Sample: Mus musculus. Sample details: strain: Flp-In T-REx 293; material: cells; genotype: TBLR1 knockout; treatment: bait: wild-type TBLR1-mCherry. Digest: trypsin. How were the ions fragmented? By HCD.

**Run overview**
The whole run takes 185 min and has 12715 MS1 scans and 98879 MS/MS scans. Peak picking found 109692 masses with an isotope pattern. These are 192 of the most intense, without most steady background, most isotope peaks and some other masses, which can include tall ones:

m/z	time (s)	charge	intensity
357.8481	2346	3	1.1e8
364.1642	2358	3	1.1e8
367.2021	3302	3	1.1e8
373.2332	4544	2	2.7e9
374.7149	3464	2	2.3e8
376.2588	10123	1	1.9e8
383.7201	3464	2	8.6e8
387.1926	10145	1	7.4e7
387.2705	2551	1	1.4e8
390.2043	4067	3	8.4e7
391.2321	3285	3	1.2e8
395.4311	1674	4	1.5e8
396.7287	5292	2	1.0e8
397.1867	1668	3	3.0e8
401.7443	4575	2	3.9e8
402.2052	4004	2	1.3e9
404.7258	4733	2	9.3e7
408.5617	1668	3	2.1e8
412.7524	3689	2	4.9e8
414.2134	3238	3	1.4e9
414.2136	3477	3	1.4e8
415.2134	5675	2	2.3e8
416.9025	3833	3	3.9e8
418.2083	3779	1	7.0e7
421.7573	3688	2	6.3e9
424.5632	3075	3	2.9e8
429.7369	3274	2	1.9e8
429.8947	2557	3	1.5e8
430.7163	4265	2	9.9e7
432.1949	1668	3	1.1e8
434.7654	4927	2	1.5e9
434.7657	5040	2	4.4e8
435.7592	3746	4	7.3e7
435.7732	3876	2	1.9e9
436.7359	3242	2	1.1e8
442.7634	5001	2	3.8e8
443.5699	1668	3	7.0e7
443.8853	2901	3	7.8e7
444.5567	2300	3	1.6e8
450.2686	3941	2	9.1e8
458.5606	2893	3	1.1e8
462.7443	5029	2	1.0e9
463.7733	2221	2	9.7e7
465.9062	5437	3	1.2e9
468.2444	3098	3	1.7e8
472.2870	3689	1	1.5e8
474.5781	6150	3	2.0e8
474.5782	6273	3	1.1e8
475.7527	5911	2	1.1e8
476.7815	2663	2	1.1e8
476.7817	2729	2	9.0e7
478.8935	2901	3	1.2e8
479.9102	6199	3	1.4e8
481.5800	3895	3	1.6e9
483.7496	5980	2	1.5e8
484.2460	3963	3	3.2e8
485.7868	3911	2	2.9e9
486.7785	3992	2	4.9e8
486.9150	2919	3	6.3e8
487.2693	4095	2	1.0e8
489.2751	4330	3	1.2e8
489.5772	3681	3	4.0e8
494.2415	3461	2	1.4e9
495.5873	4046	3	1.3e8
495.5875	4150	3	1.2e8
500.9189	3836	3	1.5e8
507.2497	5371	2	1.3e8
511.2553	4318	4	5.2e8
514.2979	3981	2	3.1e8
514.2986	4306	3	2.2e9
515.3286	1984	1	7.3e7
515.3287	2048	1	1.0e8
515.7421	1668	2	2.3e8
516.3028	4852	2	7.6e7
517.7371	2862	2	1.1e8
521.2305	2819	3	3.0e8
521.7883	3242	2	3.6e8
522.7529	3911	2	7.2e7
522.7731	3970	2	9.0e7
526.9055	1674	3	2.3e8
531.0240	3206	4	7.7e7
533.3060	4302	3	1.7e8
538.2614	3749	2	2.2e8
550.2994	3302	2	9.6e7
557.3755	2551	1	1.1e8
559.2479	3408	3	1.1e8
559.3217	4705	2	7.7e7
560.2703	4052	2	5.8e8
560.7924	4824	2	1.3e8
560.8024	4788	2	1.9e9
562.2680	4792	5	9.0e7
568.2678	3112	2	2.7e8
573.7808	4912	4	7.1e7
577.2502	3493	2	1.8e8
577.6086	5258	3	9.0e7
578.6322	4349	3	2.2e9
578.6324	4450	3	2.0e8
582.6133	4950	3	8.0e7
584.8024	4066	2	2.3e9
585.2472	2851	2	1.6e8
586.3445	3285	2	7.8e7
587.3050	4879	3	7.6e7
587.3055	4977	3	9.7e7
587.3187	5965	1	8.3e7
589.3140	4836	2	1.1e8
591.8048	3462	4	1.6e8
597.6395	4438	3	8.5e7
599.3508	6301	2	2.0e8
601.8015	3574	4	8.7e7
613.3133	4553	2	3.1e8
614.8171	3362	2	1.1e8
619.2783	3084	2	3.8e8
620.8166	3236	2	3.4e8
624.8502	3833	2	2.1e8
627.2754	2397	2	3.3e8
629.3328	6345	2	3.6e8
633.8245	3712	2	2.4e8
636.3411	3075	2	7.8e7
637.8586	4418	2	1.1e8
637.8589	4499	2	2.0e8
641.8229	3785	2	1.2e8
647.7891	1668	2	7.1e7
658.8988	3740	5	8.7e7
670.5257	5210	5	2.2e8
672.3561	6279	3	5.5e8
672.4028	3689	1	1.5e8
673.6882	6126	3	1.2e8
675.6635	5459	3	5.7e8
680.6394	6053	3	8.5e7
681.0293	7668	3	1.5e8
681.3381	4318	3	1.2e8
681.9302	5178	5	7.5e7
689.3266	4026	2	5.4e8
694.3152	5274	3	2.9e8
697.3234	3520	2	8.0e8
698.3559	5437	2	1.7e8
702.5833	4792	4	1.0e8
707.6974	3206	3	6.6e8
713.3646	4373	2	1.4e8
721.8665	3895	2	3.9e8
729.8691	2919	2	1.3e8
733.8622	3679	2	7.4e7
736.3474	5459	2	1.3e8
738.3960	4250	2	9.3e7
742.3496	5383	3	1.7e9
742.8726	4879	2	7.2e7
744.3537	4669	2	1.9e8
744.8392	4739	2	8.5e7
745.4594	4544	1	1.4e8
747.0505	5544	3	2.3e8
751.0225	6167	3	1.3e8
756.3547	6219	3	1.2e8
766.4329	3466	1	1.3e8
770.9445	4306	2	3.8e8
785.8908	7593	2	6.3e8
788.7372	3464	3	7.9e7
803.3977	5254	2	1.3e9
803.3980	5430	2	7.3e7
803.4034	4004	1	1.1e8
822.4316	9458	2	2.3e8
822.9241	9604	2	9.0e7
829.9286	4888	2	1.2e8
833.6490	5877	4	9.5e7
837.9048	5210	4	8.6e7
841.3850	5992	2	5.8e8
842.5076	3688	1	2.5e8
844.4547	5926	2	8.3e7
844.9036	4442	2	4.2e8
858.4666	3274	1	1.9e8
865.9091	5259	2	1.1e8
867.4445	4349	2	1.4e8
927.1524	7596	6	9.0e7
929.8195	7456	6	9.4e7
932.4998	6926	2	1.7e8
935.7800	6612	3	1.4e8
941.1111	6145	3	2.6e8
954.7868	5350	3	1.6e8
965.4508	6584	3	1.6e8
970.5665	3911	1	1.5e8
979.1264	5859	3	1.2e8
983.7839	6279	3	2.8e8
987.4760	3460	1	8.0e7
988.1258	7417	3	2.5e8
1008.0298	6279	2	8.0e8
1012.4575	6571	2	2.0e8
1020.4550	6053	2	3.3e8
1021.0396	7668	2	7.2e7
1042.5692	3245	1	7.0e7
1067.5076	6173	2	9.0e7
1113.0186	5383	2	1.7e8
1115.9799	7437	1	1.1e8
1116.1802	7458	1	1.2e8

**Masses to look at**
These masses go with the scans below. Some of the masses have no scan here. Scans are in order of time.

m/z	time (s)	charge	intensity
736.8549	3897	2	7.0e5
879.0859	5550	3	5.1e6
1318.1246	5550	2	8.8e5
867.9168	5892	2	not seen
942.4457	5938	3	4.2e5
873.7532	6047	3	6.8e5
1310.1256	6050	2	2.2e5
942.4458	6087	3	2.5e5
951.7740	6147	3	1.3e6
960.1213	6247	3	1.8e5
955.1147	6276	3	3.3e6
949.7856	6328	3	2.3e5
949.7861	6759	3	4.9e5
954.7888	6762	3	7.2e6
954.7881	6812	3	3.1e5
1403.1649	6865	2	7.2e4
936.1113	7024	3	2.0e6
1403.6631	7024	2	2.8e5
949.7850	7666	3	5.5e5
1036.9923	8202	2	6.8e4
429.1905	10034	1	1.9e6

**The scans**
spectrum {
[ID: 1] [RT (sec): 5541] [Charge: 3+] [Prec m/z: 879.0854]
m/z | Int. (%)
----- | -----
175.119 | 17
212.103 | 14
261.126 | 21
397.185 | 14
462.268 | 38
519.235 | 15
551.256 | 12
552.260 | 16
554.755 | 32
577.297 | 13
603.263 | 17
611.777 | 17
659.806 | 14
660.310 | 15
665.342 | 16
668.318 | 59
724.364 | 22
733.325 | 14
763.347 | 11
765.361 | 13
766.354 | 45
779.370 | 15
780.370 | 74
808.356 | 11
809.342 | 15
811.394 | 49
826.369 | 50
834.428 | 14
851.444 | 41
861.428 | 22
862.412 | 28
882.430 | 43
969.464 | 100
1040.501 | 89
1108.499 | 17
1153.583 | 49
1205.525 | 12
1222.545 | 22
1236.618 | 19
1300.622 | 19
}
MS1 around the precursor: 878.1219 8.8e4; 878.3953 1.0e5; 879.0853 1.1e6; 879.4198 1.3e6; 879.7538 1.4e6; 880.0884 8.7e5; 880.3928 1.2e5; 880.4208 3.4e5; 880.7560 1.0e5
Fragment ions: y1 (175.12), internal NP (212.10), internal LM[Oxidation] (261.13), internal NPNA (397.19), y4 (462.27), y5 (577.30), y6 (724.36), b9-H2O (808.36), b9-NH3 (809.34), y7 (811.39), b9 (826.37), y8 (882.43), y9 (969.46), y10 (1040.50), b12 (1108.50), y11 (1153.58), b13-NH3 (1205.53), b13 (1222.55), y12-CH4SO (1236.62), y12 (1300.62)
Likeliest peptide: SPTGPGTNNPNANLM[Oxidation]LASASFDSTVR (confident, 98%)

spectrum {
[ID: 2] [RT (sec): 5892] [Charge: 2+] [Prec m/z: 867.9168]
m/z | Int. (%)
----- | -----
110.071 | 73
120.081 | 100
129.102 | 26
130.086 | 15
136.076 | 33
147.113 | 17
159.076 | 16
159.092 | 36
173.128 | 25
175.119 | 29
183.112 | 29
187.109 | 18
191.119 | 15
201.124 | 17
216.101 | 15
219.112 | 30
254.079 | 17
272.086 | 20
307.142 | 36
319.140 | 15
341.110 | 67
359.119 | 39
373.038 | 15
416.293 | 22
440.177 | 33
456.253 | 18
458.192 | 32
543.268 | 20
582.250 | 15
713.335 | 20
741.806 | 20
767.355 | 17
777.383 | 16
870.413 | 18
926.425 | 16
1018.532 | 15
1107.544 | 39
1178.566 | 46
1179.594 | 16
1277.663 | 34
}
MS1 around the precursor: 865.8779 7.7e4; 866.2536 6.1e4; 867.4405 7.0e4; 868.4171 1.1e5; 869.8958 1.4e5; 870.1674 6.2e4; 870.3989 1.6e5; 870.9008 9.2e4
Fragment ions: y1-H2O (129.10), y1-NH3 (130.09), y1 (147.11), b2-H2O (254.08), b2 (272.09), b3-H2O (341.11), b3 (359.12), b4-H2O (440.18), b4 (458.19), y11 (1107.54), y12 (1178.57), y13 (1277.66)
Likeliest peptide: [Acetyl]-NDSVVAGGGAIEM[Oxidation]ELSK (doubtful, 35%)

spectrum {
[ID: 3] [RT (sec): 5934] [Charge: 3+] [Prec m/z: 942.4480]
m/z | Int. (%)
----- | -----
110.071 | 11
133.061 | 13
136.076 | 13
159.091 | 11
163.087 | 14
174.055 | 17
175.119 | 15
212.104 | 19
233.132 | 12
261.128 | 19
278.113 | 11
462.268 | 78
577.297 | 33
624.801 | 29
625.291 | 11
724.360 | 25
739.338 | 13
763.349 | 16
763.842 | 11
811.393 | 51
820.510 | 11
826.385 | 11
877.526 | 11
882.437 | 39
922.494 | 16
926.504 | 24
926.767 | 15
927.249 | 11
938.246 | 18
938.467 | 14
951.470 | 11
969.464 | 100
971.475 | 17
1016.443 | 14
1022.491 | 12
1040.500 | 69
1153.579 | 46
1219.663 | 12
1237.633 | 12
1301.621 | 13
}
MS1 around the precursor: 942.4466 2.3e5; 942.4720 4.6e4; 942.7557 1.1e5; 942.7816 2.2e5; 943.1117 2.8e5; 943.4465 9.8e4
Fragment ions: immonium W (159.09), a1 (163.09), y1 (175.12), internal NP (212.10), internal LM[Oxidation]-CO (233.13), internal LM[Oxidation] (261.13), b2 (278.11), y4 (462.27), y5 (577.30), y6 (724.36), y7 (811.39), y8 (882.44), y9 (969.46), b10 (1016.44), y10-H2O (1022.49), y10 (1040.50), y11 (1153.58)
Likeliest peptide: W[Trp->Kynurenin]SPTGPGTNNPNANLM[Oxidation]LASASFDSTVR (tentative, 40%)

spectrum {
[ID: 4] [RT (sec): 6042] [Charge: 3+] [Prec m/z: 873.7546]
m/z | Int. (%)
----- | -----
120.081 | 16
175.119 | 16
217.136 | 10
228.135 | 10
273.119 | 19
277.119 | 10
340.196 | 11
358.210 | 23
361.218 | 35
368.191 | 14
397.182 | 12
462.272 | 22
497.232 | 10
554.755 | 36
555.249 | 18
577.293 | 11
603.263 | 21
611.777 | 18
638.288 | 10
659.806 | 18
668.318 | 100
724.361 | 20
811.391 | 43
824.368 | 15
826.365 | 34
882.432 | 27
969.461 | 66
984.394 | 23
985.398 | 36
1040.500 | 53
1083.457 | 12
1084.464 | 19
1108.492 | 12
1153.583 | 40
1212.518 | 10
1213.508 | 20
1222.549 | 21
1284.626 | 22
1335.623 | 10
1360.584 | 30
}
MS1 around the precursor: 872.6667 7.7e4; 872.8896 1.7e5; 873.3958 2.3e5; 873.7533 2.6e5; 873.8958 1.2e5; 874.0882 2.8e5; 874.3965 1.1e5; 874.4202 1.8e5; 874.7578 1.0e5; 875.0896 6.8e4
Against scan 1, the neutral mass is about 15.99 Da lighter. The peaks in common include scan 1's y4, y5, y6, y7, y8, y9, y10 and y11. Shifted by that mass: that scan's y12 to 1284.63.
Fragment ions: immonium F (120.08), y1 (175.12), internal NL (228.14), internal GTN (273.12), y3-NH3 (358.21), internal NPNA (397.18), y4 (462.27), b6 (497.23), y5 (577.29), y6 (724.36), y7 (811.39), b9 (826.37), y8 (882.43), y9 (969.46), y10 (1040.50), b12 (1108.49), y11 (1153.58), b13 (1222.55), y12 (1284.63), b14 (1335.62)
Likeliest peptide: SPTGPGTNNPNANLMLASASFDSTVR (confident, 98%)

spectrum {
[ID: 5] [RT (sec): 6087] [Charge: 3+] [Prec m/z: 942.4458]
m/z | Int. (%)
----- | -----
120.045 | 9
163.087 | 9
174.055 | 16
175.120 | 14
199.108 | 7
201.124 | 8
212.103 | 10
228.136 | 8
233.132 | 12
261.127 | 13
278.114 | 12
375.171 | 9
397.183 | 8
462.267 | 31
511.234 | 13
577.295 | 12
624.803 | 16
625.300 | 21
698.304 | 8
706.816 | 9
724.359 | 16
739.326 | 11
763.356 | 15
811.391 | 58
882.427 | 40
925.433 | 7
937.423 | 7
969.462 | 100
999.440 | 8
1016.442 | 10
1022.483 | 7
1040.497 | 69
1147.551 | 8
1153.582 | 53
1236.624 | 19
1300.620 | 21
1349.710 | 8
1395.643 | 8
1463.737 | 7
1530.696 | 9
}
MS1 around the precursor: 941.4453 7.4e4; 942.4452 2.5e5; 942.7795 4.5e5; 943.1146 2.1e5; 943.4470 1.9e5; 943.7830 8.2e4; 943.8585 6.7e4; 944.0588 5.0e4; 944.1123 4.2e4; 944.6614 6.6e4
Compared with scan 1, the neutral mass is about 190.08 Da heavier. Shared peaks include that scan's y5, y6, y7, y8, y9, y10, y11 and y12. Moved by the same mass: that scan's b9 to 1016.44 (b10 here).
Fragment ions: a1 (163.09), y1 (175.12), internal PT (199.11), internal TV (201.12), internal NP (212.10), internal NL (228.14), internal LM[Oxidation]-CO (233.13), internal LM[Oxidation] (261.13), b2 (278.11), b3 (375.17), internal NPNA (397.18), y4 (462.27), y5 (577.30), y6 (724.36), y7 (811.39), y8 (882.43), y9 (969.46), b10 (1016.44), y10-H2O (1022.48), y10 (1040.50), y11 (1153.58), y12-CH4SO (1236.62), y12 (1300.62), y13-CH4SO (1349.71)
Likeliest peptide: W[Trp->Kynurenin]SPTGPGTNNPNANLM[Oxidation]LASASFDSTVR (fairly confident, 90%)

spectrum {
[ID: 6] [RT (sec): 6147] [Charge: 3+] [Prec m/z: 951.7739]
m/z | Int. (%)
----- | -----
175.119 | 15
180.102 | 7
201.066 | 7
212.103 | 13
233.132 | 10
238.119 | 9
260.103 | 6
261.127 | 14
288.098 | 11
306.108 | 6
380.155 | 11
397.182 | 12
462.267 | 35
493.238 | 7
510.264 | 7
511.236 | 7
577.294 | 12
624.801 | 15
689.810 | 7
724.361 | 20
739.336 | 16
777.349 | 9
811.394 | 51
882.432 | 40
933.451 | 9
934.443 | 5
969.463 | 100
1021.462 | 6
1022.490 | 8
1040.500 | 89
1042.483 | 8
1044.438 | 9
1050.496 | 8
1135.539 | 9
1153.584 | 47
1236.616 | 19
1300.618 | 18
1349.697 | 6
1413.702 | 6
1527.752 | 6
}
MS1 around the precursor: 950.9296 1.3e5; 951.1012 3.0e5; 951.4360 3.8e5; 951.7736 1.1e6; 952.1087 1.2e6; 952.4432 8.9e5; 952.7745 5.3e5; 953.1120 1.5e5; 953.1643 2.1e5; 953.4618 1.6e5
Relative to scan 5, this peptide measures about 27.98 Da heavier. The peaks in common include scan 5's y5, y6, y7, y8, y9, y10, y11 and y12. Moved by the same mass: scan 5's b10 to 1044.44.
Fragment ions: y1 (175.12), internal NP (212.10), internal LM[Oxidation]-CO (233.13), internal LM[Oxidation] (261.13), b2-H2O (288.10), b2 (306.11), internal NPNA (397.18), y4 (462.27), internal PNANL (510.26), y5 (577.29), y6 (724.36), y7 (811.39), y8 (882.43), y9 (969.46), y10-H2O (1022.49), y10 (1040.50), b10 (1044.44), y11 (1153.58), y12-CH4SO (1236.62), y12 (1300.62), y13-CH4SO (1349.70), y13 (1413.70), y14 (1527.75)
Likeliest peptide: W[Dioxidation]SPTGPGTNNPNANLM[Oxidation]LASASFDSTVR (fairly confident, 85%)

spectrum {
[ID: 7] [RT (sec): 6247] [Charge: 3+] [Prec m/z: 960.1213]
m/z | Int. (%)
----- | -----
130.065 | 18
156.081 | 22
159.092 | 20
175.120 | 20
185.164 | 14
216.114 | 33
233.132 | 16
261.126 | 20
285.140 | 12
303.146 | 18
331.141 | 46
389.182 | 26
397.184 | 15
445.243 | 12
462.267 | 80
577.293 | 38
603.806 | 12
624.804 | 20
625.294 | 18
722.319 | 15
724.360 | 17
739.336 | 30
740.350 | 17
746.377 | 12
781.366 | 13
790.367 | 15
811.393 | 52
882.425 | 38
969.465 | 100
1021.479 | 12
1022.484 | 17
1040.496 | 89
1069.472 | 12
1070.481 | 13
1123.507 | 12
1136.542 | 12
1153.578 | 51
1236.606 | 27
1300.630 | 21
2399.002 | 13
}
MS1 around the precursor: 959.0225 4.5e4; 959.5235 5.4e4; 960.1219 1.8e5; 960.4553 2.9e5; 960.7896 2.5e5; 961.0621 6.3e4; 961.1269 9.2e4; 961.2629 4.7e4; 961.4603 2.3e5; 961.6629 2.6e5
Relative to scan 6, the neutral mass is about 25.04 Da heavier. Recurring here: scan 6's y5, y6, y7, y8, y9, y10, y11 and y12. Shifted by that mass: scan 6's b2 to 331.14, b10 to 1069.47.
Fragment ions: immonium W (159.09), y1 (175.12), a1 (216.11), internal LM[Oxidation]-CO (233.13), internal LM[Oxidation] (261.13), a2 (303.15), b2 (331.14), internal NPNA (397.18), y4-NH3 (445.24), y4 (462.27), y5 (577.29), b7-H2O (722.32), y6 (724.36), b7 (740.35), y7 (811.39), y8 (882.43), y9 (969.47), y10-H2O (1022.48), y10 (1040.50), b10 (1069.47), b10 13C (1070.48), y11-NH3 (1136.54), y11 (1153.58), y12 (1300.63)
Likeliest peptide: [Carbamidomethyl]-WSPTGPGTNNPNANLM[Oxidation]LASASFDSTVR (leaning, 70%)

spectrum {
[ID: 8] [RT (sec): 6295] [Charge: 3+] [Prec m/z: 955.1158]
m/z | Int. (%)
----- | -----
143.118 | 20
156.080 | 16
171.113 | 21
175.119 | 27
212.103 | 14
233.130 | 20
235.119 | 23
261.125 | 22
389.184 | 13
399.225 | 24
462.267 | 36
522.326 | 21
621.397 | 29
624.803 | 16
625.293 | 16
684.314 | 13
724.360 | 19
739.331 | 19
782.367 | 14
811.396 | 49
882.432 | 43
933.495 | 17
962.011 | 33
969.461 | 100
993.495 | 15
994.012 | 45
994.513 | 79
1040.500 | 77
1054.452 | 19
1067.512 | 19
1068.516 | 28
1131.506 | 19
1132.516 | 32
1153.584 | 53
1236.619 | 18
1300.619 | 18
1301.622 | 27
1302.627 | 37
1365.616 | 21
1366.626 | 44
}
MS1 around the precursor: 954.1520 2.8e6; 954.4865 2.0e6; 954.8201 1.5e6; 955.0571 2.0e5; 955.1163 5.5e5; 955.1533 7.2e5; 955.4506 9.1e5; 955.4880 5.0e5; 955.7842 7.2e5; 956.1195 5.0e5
Fragment ions: y1 (175.12), internal GPG (212.10), y4 (462.27), y6 (724.36), y7 (811.40), y8 (882.43), y9 (969.46), y10 (1040.50), b10 (1054.45), y11 (1153.58), y12-CH4SO (1236.62), y12 (1300.62), y12 13C (1301.62), y12 13C2 (1302.63)
Likeliest peptide: [Acetyl]-WSPTGPGTNNPNANLM[Oxidation]LASASFDSTVR (doubtful, 25%)

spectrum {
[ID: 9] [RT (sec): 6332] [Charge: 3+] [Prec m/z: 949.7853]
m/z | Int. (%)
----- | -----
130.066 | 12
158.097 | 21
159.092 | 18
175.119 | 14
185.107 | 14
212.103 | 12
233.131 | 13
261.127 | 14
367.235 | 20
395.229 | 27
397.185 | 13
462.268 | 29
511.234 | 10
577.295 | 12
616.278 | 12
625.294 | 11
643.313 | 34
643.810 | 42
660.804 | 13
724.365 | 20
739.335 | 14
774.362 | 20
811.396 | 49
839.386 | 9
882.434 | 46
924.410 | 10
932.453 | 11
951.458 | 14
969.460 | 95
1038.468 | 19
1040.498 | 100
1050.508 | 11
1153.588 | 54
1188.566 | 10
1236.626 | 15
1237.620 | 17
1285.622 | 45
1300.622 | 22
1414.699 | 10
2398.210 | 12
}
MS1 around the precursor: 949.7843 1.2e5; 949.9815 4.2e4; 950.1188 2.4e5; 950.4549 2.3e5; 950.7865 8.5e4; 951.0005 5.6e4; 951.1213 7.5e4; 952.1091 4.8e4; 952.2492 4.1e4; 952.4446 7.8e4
Fragment ions: none made
Likeliest peptide: not identified

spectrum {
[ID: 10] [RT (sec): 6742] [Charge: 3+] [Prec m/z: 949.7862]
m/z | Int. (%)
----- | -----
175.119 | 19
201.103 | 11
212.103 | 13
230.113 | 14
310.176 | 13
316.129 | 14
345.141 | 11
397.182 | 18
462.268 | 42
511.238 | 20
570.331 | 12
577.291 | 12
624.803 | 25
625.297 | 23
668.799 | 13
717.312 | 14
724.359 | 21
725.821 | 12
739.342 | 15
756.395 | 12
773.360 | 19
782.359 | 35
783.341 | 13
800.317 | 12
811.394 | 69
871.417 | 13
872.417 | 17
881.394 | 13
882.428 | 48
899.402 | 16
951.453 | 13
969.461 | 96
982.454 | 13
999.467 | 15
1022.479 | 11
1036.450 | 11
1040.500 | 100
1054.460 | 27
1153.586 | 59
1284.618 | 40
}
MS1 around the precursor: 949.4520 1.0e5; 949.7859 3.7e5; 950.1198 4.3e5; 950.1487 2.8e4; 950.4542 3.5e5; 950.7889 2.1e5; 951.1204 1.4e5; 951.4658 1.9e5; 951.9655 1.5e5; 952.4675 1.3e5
Against scan 4, this peptide measures about 228.09 Da heavier. The peaks in common include scan 4's y5, y6, y7, y8, y9, y10, y11 and y12. Shifted by that mass: scan 4's b9 to 1054.46 (b10 here).
Fragment ions: y1 (175.12), a1 (201.10), internal NP (212.10), internal ASA (230.11), b2 (316.13), internal NPNA (397.18), y4 (462.27), y5 (577.29), y6 (724.36), y7 (811.39), y8 (882.43), y9-H2O (951.45), y9 (969.46), y10-H2O (1022.48), b10-H2O (1036.45), y10 (1040.50), b10 (1054.46), y11 (1153.59), y12 (1284.62)
Likeliest peptide: [Acetyl]-WSPTGPGTNNPNANLMLASASFDSTVR (leaning, 80%)

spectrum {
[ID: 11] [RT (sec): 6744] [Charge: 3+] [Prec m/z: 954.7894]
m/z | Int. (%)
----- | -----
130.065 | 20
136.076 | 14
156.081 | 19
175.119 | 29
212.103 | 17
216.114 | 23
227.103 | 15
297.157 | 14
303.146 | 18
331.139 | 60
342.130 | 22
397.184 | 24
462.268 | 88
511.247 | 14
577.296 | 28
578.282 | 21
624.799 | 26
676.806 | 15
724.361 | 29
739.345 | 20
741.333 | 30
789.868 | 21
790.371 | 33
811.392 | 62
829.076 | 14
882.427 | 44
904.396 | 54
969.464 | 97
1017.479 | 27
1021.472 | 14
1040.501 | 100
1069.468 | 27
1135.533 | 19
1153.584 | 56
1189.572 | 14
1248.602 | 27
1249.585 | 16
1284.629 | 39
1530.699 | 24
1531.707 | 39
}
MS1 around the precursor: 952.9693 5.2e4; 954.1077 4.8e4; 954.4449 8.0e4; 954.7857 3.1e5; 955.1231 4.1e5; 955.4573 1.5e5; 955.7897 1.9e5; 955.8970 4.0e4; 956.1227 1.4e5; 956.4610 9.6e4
Fragment ions: y1 (175.12), internal NP (212.10), a1 (216.11), a2 (303.15), b2 (331.14), internal NPNA (397.18), y4 (462.27), internal PTGPGT (511.25), y5 (577.30), y6 (724.36), y7 (811.39), y8 (882.43), y9 (969.46), y10 (1040.50), b10 (1069.47), y11 (1153.58), y12 (1284.63)
Likeliest peptide: [Carbamidomethyl]-WSPTGPGTNNPNANLMLASASFDSTVR (doubtful, 35%)

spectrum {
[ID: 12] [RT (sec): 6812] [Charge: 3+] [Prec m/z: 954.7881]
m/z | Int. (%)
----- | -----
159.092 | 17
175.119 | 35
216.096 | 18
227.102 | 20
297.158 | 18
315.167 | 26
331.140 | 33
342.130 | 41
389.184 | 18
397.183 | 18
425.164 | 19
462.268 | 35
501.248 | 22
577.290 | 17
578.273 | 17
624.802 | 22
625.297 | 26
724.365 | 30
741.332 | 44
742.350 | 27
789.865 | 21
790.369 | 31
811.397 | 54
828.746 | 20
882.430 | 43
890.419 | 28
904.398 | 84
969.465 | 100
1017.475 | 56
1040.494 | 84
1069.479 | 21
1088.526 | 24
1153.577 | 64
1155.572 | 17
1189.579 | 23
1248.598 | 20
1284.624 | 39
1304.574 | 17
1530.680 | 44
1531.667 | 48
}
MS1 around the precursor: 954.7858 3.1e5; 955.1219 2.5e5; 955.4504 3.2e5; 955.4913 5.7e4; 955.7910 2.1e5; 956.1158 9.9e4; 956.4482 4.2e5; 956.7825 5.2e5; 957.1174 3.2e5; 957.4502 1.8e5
Fragment ions: immonium W (159.09), y1 (175.12), internal TN (216.10), b2 (331.14), internal NPNA (397.18), y4 (462.27), y5 (577.29), y6 (724.37), y7 (811.40), y8 (882.43), y9 (969.47), y10 (1040.49), b10 (1069.48), y11 (1153.58), y12 (1284.62)
Likeliest peptide: [Carbamidomethyl]-WSPTGPGTNNPNANLMLASASFDSTVR (doubtful, 35%)

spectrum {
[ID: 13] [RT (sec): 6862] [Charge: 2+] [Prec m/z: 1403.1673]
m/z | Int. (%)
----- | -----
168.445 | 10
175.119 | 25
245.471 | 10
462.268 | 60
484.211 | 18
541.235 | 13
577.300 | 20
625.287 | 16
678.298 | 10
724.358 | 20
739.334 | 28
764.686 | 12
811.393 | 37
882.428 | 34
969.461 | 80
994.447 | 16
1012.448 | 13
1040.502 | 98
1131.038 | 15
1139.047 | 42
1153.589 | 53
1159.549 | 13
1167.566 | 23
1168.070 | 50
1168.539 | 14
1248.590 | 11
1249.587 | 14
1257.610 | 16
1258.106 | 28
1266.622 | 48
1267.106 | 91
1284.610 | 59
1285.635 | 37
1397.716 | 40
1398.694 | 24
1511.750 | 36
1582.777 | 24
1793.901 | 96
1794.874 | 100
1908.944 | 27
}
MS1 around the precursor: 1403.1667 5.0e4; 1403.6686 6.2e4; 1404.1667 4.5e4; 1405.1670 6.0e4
Relative to scan 4, the neutral mass is about 186.08 Da heavier. Shared peaks include scan 4's y5, y6, y7, y8, y9, y10, y11 and y12. Shifted by that mass: that scan's b9 to 1012.45 (b10 here).
Fragment ions: y1 (175.12), y4 (462.27), y5 (577.30), y6 (724.36), y7 (811.39), y8 (882.43), y9 (969.46), b10-H2O (994.45), b10 (1012.45), y10 (1040.50), y22++ (1139.05), y11 (1153.59), y23++ (1167.57), y23++ 13C (1168.07), y25-H2O++ (1257.61), y25-NH3++ (1258.11), y25++ (1266.62), y12 (1284.61), y13 (1397.72), y14 (1511.75), y15 (1582.78), y17 (1793.90)
Likeliest peptide: WSPTGPGTNNPNANLMLASASFDSTVR (confident, 99%)

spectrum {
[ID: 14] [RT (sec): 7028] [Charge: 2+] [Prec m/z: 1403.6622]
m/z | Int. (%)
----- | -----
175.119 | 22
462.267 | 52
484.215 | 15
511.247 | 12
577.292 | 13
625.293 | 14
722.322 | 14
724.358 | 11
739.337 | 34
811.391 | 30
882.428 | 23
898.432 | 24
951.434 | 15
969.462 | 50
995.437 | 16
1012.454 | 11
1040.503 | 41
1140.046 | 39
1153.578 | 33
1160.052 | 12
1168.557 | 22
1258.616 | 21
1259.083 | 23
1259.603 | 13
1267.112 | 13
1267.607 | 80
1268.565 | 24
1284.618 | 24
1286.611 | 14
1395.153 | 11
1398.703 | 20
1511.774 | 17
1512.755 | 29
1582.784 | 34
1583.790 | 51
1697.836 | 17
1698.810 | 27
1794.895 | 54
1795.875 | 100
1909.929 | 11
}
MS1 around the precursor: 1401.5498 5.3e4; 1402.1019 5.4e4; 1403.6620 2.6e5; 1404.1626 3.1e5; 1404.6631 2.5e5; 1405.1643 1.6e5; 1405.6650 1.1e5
Compared with scan 13, this peptide measures about 0.99 Da heavier. Shared peaks include scan 13's y7, y8, y9, y10, y11, y12, y14 and y15. Shifted by that mass, divided by the ion's charge: scan 13's y17 to 1794.90, y25++ to 1267.11.
Fragment ions: y1 (175.12), y4 (462.27), internal PGTNN (484.22), internal PN[Deamidated]ANL (511.25), y5 (577.29), y6 (724.36), y7 (811.39), y8 (882.43), y9-H2O (951.43), y9 (969.46), b10-NH3 (995.44), b10 (1012.45), y10 (1040.50), y11 (1153.58), y25++ (1267.11), y12-NH3 (1267.61), y12 (1284.62), p-NH3++ (1395.15), y14 (1511.77), y15 (1582.78), y15 13C (1583.79), y16 (1697.84), y17 (1794.90)
Likeliest peptide: WSPTGPGTNNPN[Deamidated]ANLMLASASFDSTVR (fairly confident, 85%) / WSPTGPGTNNPNAN[Deamidated]LMLASASFDSTVR (doubtful, 5%)
The peaks do not settle the modification site.

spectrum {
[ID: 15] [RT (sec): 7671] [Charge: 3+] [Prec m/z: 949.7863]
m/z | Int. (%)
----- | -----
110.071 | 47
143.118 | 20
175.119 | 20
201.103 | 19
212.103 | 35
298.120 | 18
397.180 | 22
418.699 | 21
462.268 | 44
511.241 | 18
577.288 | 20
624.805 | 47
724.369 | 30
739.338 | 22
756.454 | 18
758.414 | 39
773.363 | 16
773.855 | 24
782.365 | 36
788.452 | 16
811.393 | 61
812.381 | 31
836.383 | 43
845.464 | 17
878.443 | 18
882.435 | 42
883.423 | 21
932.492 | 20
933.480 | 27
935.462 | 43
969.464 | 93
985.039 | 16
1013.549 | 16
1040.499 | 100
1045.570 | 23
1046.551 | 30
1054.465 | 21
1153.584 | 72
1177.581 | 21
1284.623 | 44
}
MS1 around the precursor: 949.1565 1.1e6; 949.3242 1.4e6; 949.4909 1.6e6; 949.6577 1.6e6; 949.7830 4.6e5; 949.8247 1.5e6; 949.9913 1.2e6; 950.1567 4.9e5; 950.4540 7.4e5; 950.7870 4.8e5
Fragment ions: y1 (175.12), a1 (201.10), internal NP (212.10), b2-H2O (298.12), internal NPNA (397.18), y4 (462.27), y5 (577.29), y6 (724.37), y7 (811.39), y8 (882.44), y9 (969.46), y10 (1040.50), b10 (1054.47), y11 (1153.58), y12 (1284.62)
Likeliest peptide: [Acetyl]-WSPTGPGTNNPNANLMLASASFDSTVR (doubtful, 35%)

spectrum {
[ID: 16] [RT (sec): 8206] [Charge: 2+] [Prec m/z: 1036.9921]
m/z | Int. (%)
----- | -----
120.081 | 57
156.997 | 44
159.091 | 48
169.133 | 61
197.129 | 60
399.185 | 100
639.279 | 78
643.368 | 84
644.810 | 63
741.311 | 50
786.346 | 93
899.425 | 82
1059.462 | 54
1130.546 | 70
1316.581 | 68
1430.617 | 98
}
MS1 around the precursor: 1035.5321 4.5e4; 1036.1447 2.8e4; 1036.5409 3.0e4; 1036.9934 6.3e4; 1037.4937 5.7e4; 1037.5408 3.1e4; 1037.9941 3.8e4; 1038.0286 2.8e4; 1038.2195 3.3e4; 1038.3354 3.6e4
Fragment ions: immonium F (120.08), immonium W (159.09), internal PV-CO (169.13), internal PV (197.13), b6 (639.28), y6 (643.37), b7 (786.35), b8 (899.43), b9 (1059.46), b11 (1316.58), b12 (1430.62)
Likeliest peptide: GHESEVFIC[Carbamidomethyl]AWNPVSDLL (fairly confident, 90%)

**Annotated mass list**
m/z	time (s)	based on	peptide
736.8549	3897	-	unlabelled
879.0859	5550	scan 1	SPTGPGTNNPNANLM[Oxidation]LASASFDSTVR
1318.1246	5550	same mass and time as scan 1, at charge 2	SPTGPGTNNPNANLM[Oxidation]LASASFDSTVR
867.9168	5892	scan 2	[Acetyl]-NDSVVAGGGAIEM[Oxidation]ELSK (only a guess)
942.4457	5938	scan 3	W[Trp->Kynurenin]SPTGPGTNNPNANLM[Oxidation]LASASFDSTVR (only a guess)
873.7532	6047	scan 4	SPTGPGTNNPNANLMLASASFDSTVR
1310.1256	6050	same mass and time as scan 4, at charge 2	SPTGPGTNNPNANLMLASASFDSTVR
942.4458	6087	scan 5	W[Trp->Kynurenin]SPTGPGTNNPNANLM[Oxidation]LASASFDSTVR
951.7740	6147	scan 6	W[Dioxidation]SPTGPGTNNPNANLM[Oxidation]LASASFDSTVR
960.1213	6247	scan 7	[Carbamidomethyl]-WSPTGPGTNNPNANLM[Oxidation]LASASFDSTVR (uncertain)
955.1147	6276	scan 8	[Acetyl]-WSPTGPGTNNPNANLM[Oxidation]LASASFDSTVR (only a guess)
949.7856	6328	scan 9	unlabelled
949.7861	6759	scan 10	[Acetyl]-WSPTGPGTNNPNANLMLASASFDSTVR (uncertain)
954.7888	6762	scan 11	[Carbamidomethyl]-WSPTGPGTNNPNANLMLASASFDSTVR (only a guess)
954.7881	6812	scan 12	[Carbamidomethyl]-WSPTGPGTNNPNANLMLASASFDSTVR (only a guess)
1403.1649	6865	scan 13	WSPTGPGTNNPNANLMLASASFDSTVR
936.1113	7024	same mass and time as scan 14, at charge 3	WSPTGPGTNNPN[Deamidated]ANLMLASASFDSTVR (site uncertain)
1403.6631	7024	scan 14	WSPTGPGTNNPN[Deamidated]ANLMLASASFDSTVR (site uncertain)
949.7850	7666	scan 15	[Acetyl]-WSPTGPGTNNPNANLMLASASFDSTVR (only a guess)
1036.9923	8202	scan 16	GHESEVFIC[Carbamidomethyl]AWNPVSDLL
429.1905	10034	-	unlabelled